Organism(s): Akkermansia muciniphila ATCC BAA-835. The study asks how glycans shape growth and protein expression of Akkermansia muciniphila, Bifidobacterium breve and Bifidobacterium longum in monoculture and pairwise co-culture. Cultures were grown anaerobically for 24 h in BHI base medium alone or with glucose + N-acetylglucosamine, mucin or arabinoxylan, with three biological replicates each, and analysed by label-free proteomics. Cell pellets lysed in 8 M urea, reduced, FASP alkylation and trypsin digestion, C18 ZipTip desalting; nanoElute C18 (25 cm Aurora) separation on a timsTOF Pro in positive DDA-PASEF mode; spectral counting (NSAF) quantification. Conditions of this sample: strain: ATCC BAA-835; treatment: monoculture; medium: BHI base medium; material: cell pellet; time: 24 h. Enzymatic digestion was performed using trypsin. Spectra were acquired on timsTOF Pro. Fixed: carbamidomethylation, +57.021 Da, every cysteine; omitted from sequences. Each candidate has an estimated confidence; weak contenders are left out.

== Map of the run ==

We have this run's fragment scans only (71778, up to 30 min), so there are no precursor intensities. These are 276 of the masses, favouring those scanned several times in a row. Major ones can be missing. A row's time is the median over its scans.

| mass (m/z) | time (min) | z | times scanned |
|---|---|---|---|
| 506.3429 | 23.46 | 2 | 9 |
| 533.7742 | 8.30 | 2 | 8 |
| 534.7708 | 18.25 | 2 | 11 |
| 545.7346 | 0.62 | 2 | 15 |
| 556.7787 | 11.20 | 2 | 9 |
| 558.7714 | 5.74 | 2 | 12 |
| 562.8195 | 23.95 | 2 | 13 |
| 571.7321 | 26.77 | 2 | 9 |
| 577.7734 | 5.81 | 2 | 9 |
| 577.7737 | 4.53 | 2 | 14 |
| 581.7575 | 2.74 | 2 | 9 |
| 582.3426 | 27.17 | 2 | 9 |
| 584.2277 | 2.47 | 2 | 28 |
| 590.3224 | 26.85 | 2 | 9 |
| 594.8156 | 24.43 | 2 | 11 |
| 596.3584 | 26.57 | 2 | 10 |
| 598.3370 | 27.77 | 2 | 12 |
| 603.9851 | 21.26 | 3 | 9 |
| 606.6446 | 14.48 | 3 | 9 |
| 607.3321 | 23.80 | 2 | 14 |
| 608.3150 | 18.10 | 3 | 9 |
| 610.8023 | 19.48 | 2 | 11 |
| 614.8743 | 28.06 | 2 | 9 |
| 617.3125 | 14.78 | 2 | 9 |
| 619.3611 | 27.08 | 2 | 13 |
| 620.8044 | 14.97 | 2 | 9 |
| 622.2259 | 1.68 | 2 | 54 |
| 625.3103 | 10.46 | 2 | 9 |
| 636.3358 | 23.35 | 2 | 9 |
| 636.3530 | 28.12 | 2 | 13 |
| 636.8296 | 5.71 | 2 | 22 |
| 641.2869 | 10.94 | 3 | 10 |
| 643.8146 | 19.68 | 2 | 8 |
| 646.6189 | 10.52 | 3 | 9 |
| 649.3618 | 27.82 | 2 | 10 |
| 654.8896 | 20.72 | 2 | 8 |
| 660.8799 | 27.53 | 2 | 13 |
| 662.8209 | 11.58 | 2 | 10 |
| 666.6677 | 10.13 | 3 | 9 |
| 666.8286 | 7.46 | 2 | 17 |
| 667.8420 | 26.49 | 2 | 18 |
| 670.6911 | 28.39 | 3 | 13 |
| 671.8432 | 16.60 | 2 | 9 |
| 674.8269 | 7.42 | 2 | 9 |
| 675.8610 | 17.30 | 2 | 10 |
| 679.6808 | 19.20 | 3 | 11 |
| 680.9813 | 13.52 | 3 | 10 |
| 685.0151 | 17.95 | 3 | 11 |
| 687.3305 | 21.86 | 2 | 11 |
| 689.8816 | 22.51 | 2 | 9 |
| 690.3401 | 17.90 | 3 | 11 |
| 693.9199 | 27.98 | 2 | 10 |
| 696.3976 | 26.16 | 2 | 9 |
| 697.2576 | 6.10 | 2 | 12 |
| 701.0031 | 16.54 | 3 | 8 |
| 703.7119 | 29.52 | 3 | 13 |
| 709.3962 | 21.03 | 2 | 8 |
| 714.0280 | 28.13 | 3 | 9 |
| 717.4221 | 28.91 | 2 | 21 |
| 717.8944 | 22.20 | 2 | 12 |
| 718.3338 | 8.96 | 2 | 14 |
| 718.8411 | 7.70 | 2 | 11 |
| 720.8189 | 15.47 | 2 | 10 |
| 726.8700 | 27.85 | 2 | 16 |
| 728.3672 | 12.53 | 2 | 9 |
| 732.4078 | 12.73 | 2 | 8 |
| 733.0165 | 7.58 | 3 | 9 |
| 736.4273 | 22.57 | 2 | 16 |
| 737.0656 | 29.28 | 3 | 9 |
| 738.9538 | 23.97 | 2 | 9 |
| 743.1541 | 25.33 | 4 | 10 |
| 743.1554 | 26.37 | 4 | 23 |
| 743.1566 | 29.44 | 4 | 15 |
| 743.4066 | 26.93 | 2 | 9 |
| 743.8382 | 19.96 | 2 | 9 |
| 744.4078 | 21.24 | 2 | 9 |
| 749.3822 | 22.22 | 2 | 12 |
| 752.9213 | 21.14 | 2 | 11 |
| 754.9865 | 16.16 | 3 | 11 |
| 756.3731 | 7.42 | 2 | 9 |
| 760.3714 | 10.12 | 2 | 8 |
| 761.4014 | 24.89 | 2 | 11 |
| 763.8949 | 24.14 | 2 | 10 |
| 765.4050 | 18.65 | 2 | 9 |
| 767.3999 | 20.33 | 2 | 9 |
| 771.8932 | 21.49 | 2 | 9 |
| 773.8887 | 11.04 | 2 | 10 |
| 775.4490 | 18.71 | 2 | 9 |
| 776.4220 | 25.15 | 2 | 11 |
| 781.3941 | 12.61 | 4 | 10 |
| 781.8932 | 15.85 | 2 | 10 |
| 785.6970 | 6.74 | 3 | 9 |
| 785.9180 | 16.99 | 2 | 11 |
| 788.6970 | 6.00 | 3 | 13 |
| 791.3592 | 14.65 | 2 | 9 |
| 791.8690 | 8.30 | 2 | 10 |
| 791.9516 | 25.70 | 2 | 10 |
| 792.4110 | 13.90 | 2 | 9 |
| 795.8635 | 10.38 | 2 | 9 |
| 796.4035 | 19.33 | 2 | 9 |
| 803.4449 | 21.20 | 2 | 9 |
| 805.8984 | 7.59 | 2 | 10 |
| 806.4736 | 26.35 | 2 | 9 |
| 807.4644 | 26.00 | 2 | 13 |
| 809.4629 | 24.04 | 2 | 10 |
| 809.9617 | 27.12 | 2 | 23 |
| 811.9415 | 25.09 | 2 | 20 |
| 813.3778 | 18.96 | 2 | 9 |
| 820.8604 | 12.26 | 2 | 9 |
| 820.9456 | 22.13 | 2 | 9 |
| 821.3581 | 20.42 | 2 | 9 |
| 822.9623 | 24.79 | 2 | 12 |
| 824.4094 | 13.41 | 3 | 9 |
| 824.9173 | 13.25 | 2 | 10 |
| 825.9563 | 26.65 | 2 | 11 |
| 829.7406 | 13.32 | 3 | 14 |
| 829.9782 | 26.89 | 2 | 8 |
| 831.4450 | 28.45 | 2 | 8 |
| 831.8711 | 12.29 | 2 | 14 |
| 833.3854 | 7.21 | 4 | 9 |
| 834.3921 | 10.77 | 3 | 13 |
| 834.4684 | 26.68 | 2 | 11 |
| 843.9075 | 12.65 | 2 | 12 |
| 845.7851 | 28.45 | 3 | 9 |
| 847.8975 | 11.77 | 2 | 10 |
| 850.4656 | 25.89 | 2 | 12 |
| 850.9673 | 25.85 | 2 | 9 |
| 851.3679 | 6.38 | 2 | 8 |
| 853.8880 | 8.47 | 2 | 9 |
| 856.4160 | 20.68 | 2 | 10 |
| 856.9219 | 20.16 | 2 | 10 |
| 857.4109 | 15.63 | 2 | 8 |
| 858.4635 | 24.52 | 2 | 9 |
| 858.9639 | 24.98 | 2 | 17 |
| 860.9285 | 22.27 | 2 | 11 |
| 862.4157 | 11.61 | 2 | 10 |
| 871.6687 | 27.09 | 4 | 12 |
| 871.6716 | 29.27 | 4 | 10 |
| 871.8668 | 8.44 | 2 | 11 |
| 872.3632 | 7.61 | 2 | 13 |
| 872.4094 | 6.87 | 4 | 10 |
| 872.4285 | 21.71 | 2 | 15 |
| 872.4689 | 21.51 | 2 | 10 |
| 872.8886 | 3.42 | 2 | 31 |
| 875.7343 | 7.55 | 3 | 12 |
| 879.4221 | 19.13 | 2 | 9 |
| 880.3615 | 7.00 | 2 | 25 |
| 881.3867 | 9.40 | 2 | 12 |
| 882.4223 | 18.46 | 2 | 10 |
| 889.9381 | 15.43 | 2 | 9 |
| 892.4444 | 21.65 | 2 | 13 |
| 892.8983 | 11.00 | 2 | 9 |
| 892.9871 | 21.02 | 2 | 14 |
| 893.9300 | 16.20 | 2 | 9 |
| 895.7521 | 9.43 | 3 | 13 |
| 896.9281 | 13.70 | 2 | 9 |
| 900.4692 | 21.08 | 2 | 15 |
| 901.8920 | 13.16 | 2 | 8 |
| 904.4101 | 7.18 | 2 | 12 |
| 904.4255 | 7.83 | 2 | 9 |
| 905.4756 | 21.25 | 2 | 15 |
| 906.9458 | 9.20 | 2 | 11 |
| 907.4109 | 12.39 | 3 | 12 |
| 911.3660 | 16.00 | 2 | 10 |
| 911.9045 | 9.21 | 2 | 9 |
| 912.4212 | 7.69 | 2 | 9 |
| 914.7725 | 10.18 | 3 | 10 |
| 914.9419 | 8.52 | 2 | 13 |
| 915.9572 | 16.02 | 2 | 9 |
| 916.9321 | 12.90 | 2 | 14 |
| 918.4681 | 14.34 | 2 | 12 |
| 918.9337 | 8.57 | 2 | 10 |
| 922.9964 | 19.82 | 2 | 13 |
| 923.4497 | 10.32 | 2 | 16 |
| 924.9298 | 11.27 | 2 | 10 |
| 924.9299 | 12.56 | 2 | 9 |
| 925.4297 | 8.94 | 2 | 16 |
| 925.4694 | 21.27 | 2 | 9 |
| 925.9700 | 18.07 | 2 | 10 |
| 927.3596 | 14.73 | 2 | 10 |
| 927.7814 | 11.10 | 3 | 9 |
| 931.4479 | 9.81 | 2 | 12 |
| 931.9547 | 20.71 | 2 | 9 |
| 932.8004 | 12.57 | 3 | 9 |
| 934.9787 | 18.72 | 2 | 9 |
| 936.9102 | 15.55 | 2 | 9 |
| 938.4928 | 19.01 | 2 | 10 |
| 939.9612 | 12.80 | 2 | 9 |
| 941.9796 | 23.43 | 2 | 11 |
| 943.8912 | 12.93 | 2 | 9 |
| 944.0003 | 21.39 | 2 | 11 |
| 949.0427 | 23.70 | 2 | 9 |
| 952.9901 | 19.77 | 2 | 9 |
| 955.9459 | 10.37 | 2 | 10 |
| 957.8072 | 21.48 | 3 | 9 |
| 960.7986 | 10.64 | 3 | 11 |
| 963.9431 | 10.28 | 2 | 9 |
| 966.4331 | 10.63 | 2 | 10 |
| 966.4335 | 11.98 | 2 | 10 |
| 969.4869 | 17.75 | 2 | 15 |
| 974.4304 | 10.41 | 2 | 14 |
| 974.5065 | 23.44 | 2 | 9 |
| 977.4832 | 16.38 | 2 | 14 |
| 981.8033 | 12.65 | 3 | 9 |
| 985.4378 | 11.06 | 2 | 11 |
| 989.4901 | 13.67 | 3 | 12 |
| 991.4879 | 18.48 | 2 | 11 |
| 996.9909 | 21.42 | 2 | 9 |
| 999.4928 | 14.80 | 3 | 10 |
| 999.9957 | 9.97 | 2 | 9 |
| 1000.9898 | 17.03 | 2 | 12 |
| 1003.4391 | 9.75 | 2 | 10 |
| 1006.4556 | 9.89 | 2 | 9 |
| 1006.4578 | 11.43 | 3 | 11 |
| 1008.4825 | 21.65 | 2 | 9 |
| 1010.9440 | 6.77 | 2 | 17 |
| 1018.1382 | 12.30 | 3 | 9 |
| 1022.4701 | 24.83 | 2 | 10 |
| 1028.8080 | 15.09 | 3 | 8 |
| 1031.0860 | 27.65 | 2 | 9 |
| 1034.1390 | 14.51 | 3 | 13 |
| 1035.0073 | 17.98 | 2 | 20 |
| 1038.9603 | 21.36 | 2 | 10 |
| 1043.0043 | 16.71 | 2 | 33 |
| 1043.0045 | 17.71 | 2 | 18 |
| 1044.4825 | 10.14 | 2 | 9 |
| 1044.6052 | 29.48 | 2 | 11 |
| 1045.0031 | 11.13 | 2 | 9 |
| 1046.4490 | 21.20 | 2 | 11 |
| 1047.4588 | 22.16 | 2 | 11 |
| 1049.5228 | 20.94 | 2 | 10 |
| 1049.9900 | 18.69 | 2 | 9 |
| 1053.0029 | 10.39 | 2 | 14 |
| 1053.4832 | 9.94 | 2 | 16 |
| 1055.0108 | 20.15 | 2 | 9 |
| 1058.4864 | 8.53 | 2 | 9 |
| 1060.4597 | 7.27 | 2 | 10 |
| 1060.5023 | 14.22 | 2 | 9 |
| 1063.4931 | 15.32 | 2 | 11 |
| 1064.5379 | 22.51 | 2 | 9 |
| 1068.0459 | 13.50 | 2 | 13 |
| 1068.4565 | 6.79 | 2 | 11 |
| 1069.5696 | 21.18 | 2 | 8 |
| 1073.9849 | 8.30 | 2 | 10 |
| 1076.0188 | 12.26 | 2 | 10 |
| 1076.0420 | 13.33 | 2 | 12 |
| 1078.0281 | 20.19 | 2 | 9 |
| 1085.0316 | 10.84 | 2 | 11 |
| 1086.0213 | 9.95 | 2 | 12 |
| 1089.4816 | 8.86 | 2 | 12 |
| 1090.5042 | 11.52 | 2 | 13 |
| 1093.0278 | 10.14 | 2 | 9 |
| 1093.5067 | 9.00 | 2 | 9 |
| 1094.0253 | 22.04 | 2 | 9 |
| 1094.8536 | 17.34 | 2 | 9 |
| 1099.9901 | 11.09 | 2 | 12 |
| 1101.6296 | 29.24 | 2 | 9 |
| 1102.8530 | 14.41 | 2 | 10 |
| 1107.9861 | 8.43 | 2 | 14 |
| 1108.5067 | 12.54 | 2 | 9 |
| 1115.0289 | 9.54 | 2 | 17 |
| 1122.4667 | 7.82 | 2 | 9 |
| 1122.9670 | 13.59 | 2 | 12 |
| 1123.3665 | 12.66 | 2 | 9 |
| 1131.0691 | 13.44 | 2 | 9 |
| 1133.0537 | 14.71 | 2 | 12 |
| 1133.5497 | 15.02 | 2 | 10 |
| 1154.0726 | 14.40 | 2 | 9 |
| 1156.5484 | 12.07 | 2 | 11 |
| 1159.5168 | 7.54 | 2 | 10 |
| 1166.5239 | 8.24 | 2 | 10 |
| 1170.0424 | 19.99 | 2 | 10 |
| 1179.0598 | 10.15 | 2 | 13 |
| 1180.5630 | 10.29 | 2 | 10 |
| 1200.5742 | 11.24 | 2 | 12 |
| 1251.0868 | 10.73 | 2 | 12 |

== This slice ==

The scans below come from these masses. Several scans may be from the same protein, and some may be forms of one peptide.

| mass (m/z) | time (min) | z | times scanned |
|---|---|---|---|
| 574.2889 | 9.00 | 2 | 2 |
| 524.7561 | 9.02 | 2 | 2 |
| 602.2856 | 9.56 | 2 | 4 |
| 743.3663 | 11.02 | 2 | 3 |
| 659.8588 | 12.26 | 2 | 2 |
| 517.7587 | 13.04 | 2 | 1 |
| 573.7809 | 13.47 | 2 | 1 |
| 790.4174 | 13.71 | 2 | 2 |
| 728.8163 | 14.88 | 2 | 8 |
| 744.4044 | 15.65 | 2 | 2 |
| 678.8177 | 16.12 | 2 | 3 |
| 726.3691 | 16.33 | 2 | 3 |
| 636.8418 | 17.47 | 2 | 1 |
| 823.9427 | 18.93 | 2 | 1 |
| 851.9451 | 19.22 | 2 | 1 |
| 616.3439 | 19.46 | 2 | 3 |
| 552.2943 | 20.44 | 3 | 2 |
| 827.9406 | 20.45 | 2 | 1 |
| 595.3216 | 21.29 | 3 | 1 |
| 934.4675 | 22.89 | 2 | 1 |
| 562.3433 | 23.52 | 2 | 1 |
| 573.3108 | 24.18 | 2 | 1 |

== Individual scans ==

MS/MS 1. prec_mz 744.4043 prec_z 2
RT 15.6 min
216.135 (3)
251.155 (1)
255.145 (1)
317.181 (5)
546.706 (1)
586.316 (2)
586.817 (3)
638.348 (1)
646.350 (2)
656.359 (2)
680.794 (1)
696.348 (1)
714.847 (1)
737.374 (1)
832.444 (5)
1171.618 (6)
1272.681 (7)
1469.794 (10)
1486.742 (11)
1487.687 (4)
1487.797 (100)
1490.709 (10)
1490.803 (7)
Annotation: 646.35: y6; 832.44: y8 +SV; 1171.62: y11 +PEI; 586.32: y11++; 1272.68: y12 +T; 216.14: b2 +SK; 317.18: b3 +T; 656.36: b6 +PEI; 638.35: b6-H2O; 1487.80: prec
Ranked matches:
1. SKTPEISVAELASR | 0.90

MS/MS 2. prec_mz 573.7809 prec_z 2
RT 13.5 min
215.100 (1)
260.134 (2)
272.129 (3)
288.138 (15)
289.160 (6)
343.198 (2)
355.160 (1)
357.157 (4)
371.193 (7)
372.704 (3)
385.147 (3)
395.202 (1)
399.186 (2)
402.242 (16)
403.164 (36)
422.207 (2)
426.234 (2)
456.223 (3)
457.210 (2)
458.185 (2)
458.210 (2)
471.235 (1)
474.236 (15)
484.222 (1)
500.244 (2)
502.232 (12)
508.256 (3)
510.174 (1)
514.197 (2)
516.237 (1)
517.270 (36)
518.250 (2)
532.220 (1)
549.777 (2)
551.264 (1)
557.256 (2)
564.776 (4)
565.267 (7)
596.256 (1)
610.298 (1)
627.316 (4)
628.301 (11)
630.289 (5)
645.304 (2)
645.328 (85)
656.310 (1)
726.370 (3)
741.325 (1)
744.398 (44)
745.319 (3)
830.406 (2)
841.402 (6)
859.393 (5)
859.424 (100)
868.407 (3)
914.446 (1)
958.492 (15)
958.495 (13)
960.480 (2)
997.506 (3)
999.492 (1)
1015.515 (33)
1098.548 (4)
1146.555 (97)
Annotation: 289.16: y2 +NR; 402.24: y3 +I; 517.27: y4 +D; 645.33: y5 +Q; 744.40: y6 +V; 372.70: y6++; 859.42: y7 +D; 958.50: y8 +V; 1015.52: y9 +G; 508.26: y9++; 288.14: b3 +MGV; 403.16: b4 +D; 502.23: b5 +V; 630.29: b6 +Q; 745.32: b7 +D; 500.24: y4-NH3; 627.32: y5-H2O; 628.30: y5-NH3; 841.40: y7-H2O; 471.24: y8-NH3++; 997.51: y9-H2O; 385.15: b4-H2O; 484.22: b5-H2O; 474.24: a5; 564.78: prec-H2O++; 565.27: prec-NH3++; 1146.56: prec; 215.10: int. VD; 371.19: int. GVDV; 458.19: int. DVQD
Ranked matches:
1. MGVDVQDINR | 0.99

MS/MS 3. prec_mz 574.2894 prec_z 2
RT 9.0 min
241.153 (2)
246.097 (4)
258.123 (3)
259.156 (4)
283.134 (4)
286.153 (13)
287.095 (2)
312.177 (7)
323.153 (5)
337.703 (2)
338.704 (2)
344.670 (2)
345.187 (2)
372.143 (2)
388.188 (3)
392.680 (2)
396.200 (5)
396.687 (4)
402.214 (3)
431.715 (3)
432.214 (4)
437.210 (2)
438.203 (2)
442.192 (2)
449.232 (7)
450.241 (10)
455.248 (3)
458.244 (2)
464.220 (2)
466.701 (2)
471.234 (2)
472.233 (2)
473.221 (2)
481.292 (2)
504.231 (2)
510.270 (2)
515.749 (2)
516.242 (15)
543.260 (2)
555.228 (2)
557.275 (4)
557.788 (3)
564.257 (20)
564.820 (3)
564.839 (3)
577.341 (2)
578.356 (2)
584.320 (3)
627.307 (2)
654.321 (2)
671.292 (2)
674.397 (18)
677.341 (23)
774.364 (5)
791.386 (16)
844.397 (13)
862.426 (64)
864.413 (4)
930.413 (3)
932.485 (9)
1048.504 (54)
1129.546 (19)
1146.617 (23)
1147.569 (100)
Annotation: 312.18: y2 +HR; 449.23: y3 +H; 564.26: y4 +D; 677.34: y5 +I; 791.39: y6 +N; 396.20: y6++; 862.43: y7 +A; 431.72: y7++; 1048.50: y8 +W; 286.15: b2 +VW; 471.23: b4 +AN; 584.32: b5 +I; 432.21: y3-NH3; 774.36: y6-NH3; 515.75: y8-H2O++; 516.24: y8-NH3++; 1147.57: prec; 258.12: int. WA
Ranked matches:
1. VWANIDHHR | 0.99

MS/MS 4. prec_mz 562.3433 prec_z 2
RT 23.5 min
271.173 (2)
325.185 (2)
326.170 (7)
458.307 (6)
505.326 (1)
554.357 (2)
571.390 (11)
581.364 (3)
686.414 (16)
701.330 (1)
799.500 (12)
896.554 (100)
Annotation: 458.31: y4; 571.39: y5 +L; 686.41: y6 +D; 799.50: y7 +L; 896.55: y8 +P; 505.33: y9++ +I; 325.19: b3 +NIP; 271.17: y2-NH3; 554.36: y5-NH3; 326.17: int. PLD
Ranked matches:
1. NIPLDLGLLR | 0.99

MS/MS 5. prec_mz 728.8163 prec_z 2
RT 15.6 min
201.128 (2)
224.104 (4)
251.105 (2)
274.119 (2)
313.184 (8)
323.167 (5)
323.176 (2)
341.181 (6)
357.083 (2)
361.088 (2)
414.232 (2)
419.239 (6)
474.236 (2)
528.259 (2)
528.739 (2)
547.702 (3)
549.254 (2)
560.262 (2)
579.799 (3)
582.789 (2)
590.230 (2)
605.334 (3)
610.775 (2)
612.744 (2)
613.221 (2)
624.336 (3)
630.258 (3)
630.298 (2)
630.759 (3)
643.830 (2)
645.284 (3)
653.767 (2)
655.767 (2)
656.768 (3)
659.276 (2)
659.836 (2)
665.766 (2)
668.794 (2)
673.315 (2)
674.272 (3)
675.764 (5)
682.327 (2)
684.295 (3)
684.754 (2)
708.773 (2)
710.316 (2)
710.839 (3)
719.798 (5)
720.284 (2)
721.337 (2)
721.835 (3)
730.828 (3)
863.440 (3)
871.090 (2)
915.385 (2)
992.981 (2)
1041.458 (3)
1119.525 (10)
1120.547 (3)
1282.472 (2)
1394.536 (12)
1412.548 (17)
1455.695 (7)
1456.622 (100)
Annotation: nothing assigned
Ranked matches: none found

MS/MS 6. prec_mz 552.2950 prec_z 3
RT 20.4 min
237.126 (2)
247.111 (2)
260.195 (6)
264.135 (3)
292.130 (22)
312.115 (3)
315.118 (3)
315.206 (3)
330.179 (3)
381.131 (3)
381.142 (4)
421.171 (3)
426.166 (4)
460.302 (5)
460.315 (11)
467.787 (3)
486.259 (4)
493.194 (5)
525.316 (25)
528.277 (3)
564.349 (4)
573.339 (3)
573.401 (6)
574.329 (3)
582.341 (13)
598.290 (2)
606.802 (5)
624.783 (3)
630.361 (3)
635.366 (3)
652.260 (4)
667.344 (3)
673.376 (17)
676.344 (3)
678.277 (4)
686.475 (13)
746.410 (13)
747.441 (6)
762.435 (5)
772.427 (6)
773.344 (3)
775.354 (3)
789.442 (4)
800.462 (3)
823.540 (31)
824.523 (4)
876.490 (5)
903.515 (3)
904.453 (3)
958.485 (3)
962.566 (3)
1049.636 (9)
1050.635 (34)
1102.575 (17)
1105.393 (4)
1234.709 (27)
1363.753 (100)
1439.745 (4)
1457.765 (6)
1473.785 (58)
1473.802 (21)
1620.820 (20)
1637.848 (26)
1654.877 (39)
Annotation: 260.20: y2 +LK; 460.32: y4 +SL; 573.40: y5 +I; 686.48: y6 +L; 823.54: y7 +H; 1049.64: y9 +PE; 525.32: y9++; 582.34: y10++ +N; 1234.71: y11 +A; 1363.75: y12 +E; 746.41: y13++ +Q; 292.13: b2 +YQ; 421.17: b3 +E; 598.29: b10++; 467.79: y8-H2O++; 573.34: y10-H2O++; 673.38: y12-H2O++; 1473.80: y13-H2O; 264.14: a2; 1654.88: prec
Ranked matches:
1. YQEANPEHLISLLK | 0.99

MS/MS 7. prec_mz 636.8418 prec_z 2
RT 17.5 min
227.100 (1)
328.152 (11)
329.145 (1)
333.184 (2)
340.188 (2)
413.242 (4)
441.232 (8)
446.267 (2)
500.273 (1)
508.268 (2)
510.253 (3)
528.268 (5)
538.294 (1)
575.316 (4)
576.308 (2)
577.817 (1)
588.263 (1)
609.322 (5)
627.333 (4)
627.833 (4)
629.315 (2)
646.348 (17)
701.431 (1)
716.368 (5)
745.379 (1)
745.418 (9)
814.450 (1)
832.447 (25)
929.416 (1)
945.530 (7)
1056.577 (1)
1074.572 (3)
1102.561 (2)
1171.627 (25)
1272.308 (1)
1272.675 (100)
Relative to scan 1, this peptide measures about 215.12 Da lighter. The peaks in common include scan 1's y6, y8 and y11. Shifted by that mass: scan 1's b6 to 441.23 (b4 here).
Annotation: 333.18: y3 +ASR; 446.27: y4 +L; 575.32: y5 +E; 646.35: y6 +A; 745.42: y7 +V; 832.45: y8 +S; 945.53: y9 +I; 1074.57: y10 +E; 1171.63: y11 +P; 328.15: b3 +TPE; 441.23: b4 +I; 528.27: b5 +S; 627.33: b6 +V; 629.32: y6-NH3; 510.25: b5-H2O; 609.32: b6-H2O; 627.83: prec-H2O++; 1272.68: prec; 227.10: int. PE
Ranked matches:
1. TPEISVAELASR | 0.99

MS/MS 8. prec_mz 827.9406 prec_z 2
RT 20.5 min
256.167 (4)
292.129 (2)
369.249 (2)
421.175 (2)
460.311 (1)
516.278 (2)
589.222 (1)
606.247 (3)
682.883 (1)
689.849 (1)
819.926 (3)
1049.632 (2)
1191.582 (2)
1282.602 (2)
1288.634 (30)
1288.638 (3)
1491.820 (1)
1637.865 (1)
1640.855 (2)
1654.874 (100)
The same neutral mass as scan 6, in a different charge state and at about the same time. Recurring here: scan 6's b2, b3, y4 and y9.
Annotation: 460.31: y4; 1049.63: y9; 1491.82: y13; 292.13: b2 +YQ; 421.18: b3 +E; 606.25: b5 +AN; 1282.60: b11; 589.22: b5-NH3; 1654.87: prec
Ranked matches:
1. YQEANPEHLISLLK | 0.90
Apparently also in the isolation window: ALALPPGMAVCTLSQK [z=2] - 256.17: b3; 369.25: b4; 1191.58: y11; 1288.63: y12

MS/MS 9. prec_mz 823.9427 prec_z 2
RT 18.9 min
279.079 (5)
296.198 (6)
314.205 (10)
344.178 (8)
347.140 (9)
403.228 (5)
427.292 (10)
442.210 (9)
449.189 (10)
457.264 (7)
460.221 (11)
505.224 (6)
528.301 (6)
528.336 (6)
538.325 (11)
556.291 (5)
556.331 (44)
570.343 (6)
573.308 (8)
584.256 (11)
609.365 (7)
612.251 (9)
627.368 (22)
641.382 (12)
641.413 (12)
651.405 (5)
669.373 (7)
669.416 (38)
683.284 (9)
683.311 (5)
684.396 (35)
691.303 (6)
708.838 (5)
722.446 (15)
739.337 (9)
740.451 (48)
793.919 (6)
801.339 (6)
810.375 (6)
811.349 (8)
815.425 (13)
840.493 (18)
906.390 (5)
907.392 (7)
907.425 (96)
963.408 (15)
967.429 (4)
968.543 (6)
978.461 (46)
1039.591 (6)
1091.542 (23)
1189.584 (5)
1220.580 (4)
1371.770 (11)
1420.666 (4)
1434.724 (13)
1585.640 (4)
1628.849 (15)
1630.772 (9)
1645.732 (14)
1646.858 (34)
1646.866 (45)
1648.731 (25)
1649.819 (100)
Annotation: 739.34: y7; 810.38: y8 +A; 907.43: y9 +P; 978.46: y10 +A; 1091.54: y11 +I; 1220.58: y12 +E; 1434.72: y14 +TL; 314.21: b3 +VIT; 427.29: b4 +L; 556.33: b5 +E; 669.42: b6 +I; 740.45: b7 +A; 296.20: b3-H2O; 538.33: b5-H2O; 651.41: b6-H2O; 722.45: b7-H2O; 528.34: a5; 815.43: prec-NH3++; 1646.87: prec; 344.18: int. TLE; 457.26: int. ITLE
Ranked matches:
1. VITLEIAPAGEAGYSR | 0.99
Apparently also in the isolation window: MNTIIIGSQWGDEGK [z=2] - 460.22: b4; 505.22: y5; 573.31: b5; 691.30: y6; 906.39: y8; 963.41: y9; 1189.58: y11

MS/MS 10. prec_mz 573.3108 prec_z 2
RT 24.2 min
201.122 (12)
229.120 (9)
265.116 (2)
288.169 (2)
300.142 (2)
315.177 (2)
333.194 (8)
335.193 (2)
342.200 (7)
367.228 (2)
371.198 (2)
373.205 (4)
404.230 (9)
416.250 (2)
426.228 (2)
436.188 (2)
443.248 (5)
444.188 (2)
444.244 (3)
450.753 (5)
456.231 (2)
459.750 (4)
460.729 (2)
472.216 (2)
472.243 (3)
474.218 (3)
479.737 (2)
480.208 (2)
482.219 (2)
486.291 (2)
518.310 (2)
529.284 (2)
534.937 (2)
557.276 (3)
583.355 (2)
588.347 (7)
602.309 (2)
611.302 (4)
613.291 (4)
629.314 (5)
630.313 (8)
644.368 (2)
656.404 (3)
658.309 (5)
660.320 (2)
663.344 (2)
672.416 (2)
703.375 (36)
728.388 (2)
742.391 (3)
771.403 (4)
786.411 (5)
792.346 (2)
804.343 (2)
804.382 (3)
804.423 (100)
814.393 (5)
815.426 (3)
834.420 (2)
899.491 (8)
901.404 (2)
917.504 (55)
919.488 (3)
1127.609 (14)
Annotation: 333.19: y2 +WK; 404.23: y3 +A; 588.35: y5 +AL; 703.38: y6 +D; 804.42: y7 +T; 917.50: y8 +L; 229.12: b2 +DL; 342.20: b3 +L; 443.25: b4 +T; 629.31: b6 +DA; 742.39: b7 +L; 786.41: y7-H2O; 899.49: y8-H2O; 611.30: b6-H2O; 201.12: a2
Ranked matches:
1. DLLTDALAWK | 0.99

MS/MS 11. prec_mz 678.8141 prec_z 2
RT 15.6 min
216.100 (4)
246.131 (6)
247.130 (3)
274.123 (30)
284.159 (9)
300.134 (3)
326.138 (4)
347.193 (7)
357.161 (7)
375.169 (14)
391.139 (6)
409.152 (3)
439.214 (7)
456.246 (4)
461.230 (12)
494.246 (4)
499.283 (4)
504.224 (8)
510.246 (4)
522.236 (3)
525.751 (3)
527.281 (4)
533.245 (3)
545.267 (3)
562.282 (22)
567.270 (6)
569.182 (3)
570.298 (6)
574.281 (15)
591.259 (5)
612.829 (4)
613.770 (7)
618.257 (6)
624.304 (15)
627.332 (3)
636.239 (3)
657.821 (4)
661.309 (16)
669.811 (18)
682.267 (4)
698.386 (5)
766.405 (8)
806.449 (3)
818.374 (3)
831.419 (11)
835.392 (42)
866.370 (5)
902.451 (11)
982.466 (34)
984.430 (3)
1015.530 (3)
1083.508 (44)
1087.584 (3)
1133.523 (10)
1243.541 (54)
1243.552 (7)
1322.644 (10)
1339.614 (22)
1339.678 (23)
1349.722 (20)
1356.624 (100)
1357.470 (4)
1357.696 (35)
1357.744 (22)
Annotation: 347.19: y3 +EAK; 461.23: y4 +N; 562.28: y5 +T; 835.39: y7 +CL; 982.47: y8 +F; 1083.51: y9 +T; 1243.54: y10 +C; 274.12: b2 +IC; 375.17: b3 +T; 522.24: b4 +F; 682.27: b5 +C; 818.37: y7-NH3; 533.25: y9-H2O++; 613.77: y10-NH3++; 357.16: b3-H2O; 504.22: b4-H2O; 246.13: a2; 494.25: a4; 669.81: prec-H2O++; 1356.62: prec; 216.10: int. TN; 391.14: int. CTF-H2O; 409.15: int. CTF; 569.18: int. CTFC
Ranked matches:
1. ICTFCLTNEAK | 0.99
Apparently also in the isolation window: QDVLAGLSPDKQS [z=2] - 456.25: b4; 527.28: b5; 574.28: y5; 831.42: y8; 902.45: y9

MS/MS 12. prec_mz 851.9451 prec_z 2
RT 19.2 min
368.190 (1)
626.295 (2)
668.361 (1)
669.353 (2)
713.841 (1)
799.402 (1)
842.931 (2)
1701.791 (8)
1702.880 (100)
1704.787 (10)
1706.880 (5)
Annotation: 626.30: y5; 668.36: y12++; 368.19: b4; 842.93: prec-H2O++; 1702.88: prec
Ranked matches:
1. (-17.03)-QAGKPTVAILDNAYMK | 0.60
2. other | 0.40

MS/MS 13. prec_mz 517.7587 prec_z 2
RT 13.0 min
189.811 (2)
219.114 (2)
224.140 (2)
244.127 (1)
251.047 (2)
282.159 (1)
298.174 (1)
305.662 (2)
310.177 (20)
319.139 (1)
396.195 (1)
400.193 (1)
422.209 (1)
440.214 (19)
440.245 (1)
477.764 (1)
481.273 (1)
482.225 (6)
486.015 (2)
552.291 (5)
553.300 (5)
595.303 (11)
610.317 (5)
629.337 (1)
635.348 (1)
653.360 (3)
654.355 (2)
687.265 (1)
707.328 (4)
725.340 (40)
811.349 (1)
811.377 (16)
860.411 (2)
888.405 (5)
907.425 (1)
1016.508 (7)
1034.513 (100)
Annotation: nothing assigned
Ranked matches: unidentified

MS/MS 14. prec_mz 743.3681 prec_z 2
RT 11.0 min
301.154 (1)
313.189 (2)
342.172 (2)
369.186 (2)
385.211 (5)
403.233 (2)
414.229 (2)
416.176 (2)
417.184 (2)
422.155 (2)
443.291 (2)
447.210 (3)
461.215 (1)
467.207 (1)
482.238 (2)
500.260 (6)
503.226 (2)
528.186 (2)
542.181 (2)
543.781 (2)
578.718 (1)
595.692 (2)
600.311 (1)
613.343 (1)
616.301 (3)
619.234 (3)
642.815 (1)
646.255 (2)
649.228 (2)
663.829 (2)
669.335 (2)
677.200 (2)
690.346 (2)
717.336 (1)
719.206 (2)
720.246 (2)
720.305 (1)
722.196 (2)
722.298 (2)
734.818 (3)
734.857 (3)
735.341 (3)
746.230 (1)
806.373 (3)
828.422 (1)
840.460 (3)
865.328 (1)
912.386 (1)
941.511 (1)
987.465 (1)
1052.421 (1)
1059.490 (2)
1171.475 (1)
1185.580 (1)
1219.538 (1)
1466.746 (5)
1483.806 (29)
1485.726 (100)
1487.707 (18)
Annotation: 500.26: y4; 613.34: y5 +I; 840.46: y7 +LN; 941.51: y8 +T; 1185.58: y10 +DE; 301.15: b3 +DGK; 416.18: b4 +D; 369.19: y3-NH3; 528.19: b5-NH3; 734.86: prec-NH3++; 1485.73: prec
Ranked matches:
1. DGKDETLNINPNR | 0.90

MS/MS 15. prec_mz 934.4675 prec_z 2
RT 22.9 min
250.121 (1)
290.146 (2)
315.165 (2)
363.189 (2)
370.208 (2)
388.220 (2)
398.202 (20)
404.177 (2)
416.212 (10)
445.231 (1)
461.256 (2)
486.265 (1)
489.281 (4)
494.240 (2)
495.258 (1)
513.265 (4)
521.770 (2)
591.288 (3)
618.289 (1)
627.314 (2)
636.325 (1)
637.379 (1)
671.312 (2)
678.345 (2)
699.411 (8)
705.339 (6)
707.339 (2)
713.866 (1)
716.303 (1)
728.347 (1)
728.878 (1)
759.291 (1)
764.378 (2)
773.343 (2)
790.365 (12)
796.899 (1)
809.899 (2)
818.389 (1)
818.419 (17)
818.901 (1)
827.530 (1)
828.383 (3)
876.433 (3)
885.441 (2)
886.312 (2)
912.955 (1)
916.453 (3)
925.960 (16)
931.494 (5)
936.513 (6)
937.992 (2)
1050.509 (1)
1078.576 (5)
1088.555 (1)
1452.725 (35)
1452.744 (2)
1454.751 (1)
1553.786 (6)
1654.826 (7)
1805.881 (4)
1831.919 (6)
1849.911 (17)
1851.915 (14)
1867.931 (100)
Annotation: 591.29: y5; 705.34: y6 +N; 818.42: y7 +L; 931.49: y8 +I; 1078.58: y9 +F; 678.35: y11++ +NY; 1452.73: y12 +P; 1553.79: y13 +T; 1654.83: y14 +T; 315.17: b3 +VNT; 416.21: b4 +T; 513.27: b5 +P; 627.31: b6 +N; 790.37: b7 +Y; 1050.51: b9 +FI; 818.90: y14-H2O++; 876.43: y15-NH3++; 398.20: b4-H2O; 495.26: b5-H2O; 773.34: b7-NH3; 388.22: a4; 925.96: prec-NH3++; 1867.93: prec
Ranked matches:
1. VNTTPNYFILNMDAVR | 0.99

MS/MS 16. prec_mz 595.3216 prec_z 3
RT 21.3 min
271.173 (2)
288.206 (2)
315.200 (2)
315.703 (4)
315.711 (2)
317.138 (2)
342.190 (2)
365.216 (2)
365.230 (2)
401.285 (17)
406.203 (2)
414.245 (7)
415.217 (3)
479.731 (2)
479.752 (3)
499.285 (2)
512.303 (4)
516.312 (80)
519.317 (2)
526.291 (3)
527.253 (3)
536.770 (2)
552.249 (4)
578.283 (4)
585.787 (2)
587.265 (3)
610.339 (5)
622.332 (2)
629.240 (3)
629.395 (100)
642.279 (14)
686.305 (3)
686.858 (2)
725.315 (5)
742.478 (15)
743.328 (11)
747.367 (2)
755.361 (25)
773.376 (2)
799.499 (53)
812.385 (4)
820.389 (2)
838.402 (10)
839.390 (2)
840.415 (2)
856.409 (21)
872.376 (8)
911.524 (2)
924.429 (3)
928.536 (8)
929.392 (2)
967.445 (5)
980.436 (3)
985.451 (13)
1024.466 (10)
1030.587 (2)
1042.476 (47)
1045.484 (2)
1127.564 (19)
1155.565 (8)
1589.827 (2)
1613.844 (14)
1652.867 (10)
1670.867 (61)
Annotation: 288.21: y2 +LR; 401.29: y3 +L; 516.31: y4 +D; 629.40: y5 +I; 315.20: y5++; 742.48: y6 +L; 799.50: y7 +G; 928.54: y8 +E; 1613.84: y14; 1670.87: y15 +G; 414.25: b4; 755.36: b7 +PED; 856.41: b8 +T; 985.45: b9 +E; 1042.48: b10 +G; 1155.57: b11 +L; 578.28: b11++; 271.17: y2-NH3; 499.29: y4-NH3; 911.52: y8-NH3; 1652.87: y15-H2O; 622.33: b6-H2O; 838.40: b8-H2O; 839.39: b8-NH3; 967.45: b9-H2O; 1024.47: b10-H2O; 1127.56: a11; 629.24: int. PEDTEG
Ranked matches:
1. IGSRPEDTEGLIDLLR | 0.99

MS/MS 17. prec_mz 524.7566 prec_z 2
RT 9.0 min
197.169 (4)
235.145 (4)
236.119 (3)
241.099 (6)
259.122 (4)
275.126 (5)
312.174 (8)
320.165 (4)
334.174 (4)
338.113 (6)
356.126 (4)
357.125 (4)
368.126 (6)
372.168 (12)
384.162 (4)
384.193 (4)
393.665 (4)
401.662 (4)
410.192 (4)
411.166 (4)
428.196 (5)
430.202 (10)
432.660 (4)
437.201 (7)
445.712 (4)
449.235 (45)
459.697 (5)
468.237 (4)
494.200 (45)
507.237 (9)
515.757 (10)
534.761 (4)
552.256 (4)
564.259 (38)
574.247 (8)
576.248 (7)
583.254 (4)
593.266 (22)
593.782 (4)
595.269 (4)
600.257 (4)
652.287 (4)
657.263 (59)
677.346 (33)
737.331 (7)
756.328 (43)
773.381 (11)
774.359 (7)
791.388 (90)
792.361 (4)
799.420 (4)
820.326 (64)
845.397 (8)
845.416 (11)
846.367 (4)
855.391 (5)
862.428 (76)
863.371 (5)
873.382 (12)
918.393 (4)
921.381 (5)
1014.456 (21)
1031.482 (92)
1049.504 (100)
Relative to scan 3, this peptide measures about 99.07 Da lighter. The peaks in common include that scan's y2, y3, y4, y5, y6 and y7. Moved by the same mass: scan 3's b4 to 372.17 (b3 here).
Annotation: 312.17: y2 +HR; 449.24: y3 +H; 564.26: y4 +D; 677.35: y5 +I; 791.39: y6 +N; 862.43: y7 +A; 372.17: b3 +WAN; 737.33: b6 +IDH; 773.38: y6-H2O; 774.36: y6-NH3; 845.40: y7-NH3; 583.25: b5-NH3; 515.76: prec-H2O++
Ranked matches:
1. WANIDHHR | 0.99

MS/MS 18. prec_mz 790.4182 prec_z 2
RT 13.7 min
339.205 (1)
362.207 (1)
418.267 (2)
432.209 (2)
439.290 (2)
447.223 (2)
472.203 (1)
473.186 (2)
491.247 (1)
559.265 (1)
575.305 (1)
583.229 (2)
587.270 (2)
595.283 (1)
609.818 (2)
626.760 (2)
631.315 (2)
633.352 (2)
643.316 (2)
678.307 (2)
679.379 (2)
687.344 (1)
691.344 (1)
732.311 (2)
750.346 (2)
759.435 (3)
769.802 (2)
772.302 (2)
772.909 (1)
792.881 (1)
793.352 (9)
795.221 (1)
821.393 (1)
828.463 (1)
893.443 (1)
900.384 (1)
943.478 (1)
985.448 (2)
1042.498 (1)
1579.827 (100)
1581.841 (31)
Annotation: 362.21: y3 +TNK; 491.25: y4 +E; 821.39: y7 +QTT; 575.31: b5; 759.44: b7 +LA; 609.82: b11++; 559.27: y10-NH3++; 1579.83: prec
Ranked matches:
1. KAVFELAQTTETNK | 0.60
2. other | 0.40

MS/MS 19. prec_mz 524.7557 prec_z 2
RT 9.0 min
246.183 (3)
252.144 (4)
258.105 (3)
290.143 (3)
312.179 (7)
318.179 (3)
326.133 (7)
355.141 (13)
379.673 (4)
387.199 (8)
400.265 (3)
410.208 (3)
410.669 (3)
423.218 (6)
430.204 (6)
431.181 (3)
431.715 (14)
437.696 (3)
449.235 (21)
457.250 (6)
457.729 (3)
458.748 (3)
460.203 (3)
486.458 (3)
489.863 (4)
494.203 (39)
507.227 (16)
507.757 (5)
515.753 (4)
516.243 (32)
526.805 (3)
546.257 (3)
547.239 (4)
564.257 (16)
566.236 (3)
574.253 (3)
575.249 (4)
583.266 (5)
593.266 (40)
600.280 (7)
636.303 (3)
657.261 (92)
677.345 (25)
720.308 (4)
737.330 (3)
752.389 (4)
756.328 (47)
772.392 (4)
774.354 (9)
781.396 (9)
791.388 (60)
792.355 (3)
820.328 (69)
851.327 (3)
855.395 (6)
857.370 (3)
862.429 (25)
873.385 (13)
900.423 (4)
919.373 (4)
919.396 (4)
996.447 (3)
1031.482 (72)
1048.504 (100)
The same precursor as scan 17 and at about the same time. Recurring here: that scan's b6, y2, y3, y4, y5, y6 and y7.
Annotation: 312.18: y2 +HR; 449.24: y3 +H; 564.26: y4 +D; 677.35: y5 +I; 791.39: y6 +N; 862.43: y7 +A; 431.72: y7++; 600.28: b5; 737.33: b6 +H; 437.70: b7++ +H; 546.26: y4-H2O; 547.24: y4-NH3; 774.35: y6-NH3; 387.20: y6-H2O++; 355.14: b3-NH3; 720.31: b6-NH3; 857.37: b7-NH3; 515.75: prec-H2O++; 516.24: prec-NH3++; 1048.50: prec
Ranked matches:
1. WANIDHHR | 0.99

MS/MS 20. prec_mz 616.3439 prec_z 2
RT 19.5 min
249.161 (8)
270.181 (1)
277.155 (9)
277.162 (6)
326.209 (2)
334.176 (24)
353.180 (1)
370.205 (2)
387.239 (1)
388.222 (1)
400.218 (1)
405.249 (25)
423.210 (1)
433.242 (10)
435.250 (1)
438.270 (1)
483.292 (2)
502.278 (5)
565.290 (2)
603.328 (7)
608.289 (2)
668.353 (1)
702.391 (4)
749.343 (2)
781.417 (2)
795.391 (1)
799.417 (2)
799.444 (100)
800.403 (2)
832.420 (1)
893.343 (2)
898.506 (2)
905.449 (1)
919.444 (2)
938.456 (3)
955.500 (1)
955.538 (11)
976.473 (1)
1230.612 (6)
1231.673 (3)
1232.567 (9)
Annotation: 502.28: y4; 603.33: y5 +T; 702.39: y6 +V; 799.44: y7 +P; 898.51: y8 +V; 955.54: y9 +G; 277.16: b2 +YL; 334.18: b3 +G; 433.24: b4 +V; 249.16: a2; 405.25: a4; 1231.67: prec; 270.18: int. LGV
Ranked matches:
1. YLGVPVTPVMR | 0.99

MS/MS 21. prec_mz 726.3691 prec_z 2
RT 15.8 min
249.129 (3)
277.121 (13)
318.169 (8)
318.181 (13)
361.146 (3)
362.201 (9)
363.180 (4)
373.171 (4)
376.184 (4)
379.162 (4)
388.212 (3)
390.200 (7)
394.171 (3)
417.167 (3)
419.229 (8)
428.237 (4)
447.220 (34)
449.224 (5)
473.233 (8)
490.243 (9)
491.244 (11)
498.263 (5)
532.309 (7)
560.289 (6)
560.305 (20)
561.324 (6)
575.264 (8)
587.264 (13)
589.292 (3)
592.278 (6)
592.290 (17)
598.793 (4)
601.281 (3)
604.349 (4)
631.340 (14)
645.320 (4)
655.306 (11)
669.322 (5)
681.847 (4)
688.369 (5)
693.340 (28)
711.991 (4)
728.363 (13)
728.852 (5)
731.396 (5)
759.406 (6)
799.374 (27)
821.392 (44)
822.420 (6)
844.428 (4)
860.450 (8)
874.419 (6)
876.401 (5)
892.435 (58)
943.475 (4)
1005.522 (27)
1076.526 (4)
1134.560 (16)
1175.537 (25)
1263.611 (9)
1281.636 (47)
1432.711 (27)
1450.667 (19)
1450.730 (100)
Annotation: 362.20: y3 +TNK; 491.24: y4 +E; 592.29: y5 +T; 693.34: y6 +T; 821.39: y7 +Q; 892.44: y8 +A; 1005.52: y9 +L; 1134.56: y10 +E; 1281.64: y11 +F; 318.18: b3 +AVF; 447.22: b4 +E; 560.31: b5 +L; 631.34: b6 +A; 759.41: b7 +Q; 860.45: b8 +T; 473.23: y4-H2O; 575.26: y5-NH3; 874.42: y8-H2O; 1263.61: y11-H2O; 681.85: y12-H2O++; 943.48: b9-H2O; 419.23: a4; 532.31: a5; 376.18: int. VFE; 390.20: int. FEL
Ranked matches:
1. AVFELAQTTETNK | 0.99
Apparently also in the isolation window: NTYIYPPDPSMR [z=2] - 379.16: b3; 490.24: y4; 655.31: b5; 799.37: y7

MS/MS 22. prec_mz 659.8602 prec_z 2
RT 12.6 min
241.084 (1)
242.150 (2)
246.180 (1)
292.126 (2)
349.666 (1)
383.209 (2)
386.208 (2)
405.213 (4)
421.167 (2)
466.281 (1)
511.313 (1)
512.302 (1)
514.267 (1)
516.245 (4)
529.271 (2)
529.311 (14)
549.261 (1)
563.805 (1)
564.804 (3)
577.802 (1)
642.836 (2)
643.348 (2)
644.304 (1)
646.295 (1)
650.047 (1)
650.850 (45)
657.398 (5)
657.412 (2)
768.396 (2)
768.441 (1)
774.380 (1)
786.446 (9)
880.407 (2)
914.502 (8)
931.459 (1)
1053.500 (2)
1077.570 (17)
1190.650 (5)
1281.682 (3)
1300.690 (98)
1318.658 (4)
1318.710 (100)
Annotation: 246.18: y2 +VK; 529.31: y4 +PW; 657.41: y5 +K; 786.45: y6 +E; 914.50: y7 +Q; 1077.57: y8 +Y; 1190.65: y9 +L; 242.15: b2 +QL; 405.21: b3 +Y; 768.44: y6-H2O; 516.25: b4-NH3; 644.30: b5-H2O; 577.80: b9-H2O++; 650.85: prec-H2O++; 1318.71: prec; 383.21: int. PWV; 549.26: int. YQEK
Ranked matches:
1. QLYQEKPWVK | 0.99

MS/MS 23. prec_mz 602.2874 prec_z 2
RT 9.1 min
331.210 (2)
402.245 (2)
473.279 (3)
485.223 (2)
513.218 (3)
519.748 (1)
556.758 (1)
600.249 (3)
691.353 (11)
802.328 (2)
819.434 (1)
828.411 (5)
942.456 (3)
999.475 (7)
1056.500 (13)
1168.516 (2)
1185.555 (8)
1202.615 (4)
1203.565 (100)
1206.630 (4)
Annotation: 331.21: y3 +GVR; 402.25: y4 +A; 473.28: y5 +A; 691.35: y7 +SM; 828.41: y8 +H; 942.46: y10 +GG; 999.48: y11 +G; 1056.50: y12 +G; 513.22: b6; 600.25: b7 +S; 802.33: b9 +MA; 519.75: y12-H2O++; 485.22: a6; 1203.57: prec
Ranked matches:
1. FGGGGHSMAAGVR | 0.98

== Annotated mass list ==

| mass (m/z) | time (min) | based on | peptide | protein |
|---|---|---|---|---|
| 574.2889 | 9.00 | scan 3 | VWANIDHHR | Phosphoesterase RecJ domain protein (B2UQ51) |
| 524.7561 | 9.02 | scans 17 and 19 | WANIDHHR | Phosphoesterase RecJ domain protein (B2UQ51) |
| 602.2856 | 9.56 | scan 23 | FGGGGHSMAAGVR | Phosphoesterase RecJ domain protein (B2UQ51) |
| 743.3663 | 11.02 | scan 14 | DGKDETLNINPNR | DUF4340 domain-containing protein (B2UL64) |
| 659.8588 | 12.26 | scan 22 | QLYQEKPWVK | Phosphoesterase RecJ domain protein (B2UQ51) |
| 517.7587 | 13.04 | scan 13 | unlabelled | - |
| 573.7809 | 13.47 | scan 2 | MGVDVQDINR | Phosphoesterase RecJ domain protein (B2UQ51) |
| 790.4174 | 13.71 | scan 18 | KAVFELAQTTETNK (uncertain) | DUF4340 domain-containing protein (B2UL64), if the peptide is right |
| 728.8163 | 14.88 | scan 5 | unlabelled | - |
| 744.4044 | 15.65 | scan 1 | SKTPEISVAELASR | Phosphoesterase RecJ domain protein (B2UQ51) |
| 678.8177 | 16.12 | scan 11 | ICTFCLTNEAK | Phosphoesterase RecJ domain protein (B2UQ51) |
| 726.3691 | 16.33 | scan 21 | AVFELAQTTETNK | DUF4340 domain-containing protein (B2UL64) |
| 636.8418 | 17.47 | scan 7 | TPEISVAELASR | Phosphoesterase RecJ domain protein (B2UQ51) |
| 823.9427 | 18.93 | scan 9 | VITLEIAPAGEAGYSR | DUF4340 domain-containing protein (B2UL64) |
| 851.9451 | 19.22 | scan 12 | (-17.03)-QAGKPTVAILDNAYMK (uncertain) | DUF4340 domain-containing protein (B2UL64), if the peptide is right |
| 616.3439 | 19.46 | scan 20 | YLGVPVTPVMR | Phosphoesterase RecJ domain protein (B2UQ51) |
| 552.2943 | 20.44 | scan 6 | YQEANPEHLISLLK | DUF4340 domain-containing protein (B2UL64) |
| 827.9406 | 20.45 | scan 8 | YQEANPEHLISLLK | DUF4340 domain-containing protein (B2UL64) |
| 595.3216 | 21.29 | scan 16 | IGSRPEDTEGLIDLLR | Phosphoesterase RecJ domain protein (B2UQ51) |
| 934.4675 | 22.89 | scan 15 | VNTTPNYFILNMDAVR | DUF4340 domain-containing protein (B2UL64) |
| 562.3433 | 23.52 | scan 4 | NIPLDLGLLR | DUF4340 domain-containing protein (B2UL64) |
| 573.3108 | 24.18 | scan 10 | DLLTDALAWK | DUF4340 domain-containing protein (B2UL64) |

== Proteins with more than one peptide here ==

- Scans 1, 2, 3, 7, 11, 16, 17, 19, 20, 22 and 23: 10 peptides of Phosphoesterase RecJ domain protein (Amuc_0750, B2UQ51). These scans cover residues 111-119, 147-157, 190-209, 228-238, 241-256 and 282-308 of its 337 residues.
- Scans 4, 6, 8, 9, 10, 14, 15 and 21: 7 peptides of DUF4340 domain-containing protein (Amuc_0006, B2UL64). These scans cover residues 335-347, 354-363, 415-428, 506-515, 557-569, 638-653 and 659-674 of its 684 residues. Scans 12 and 18 may belong here too.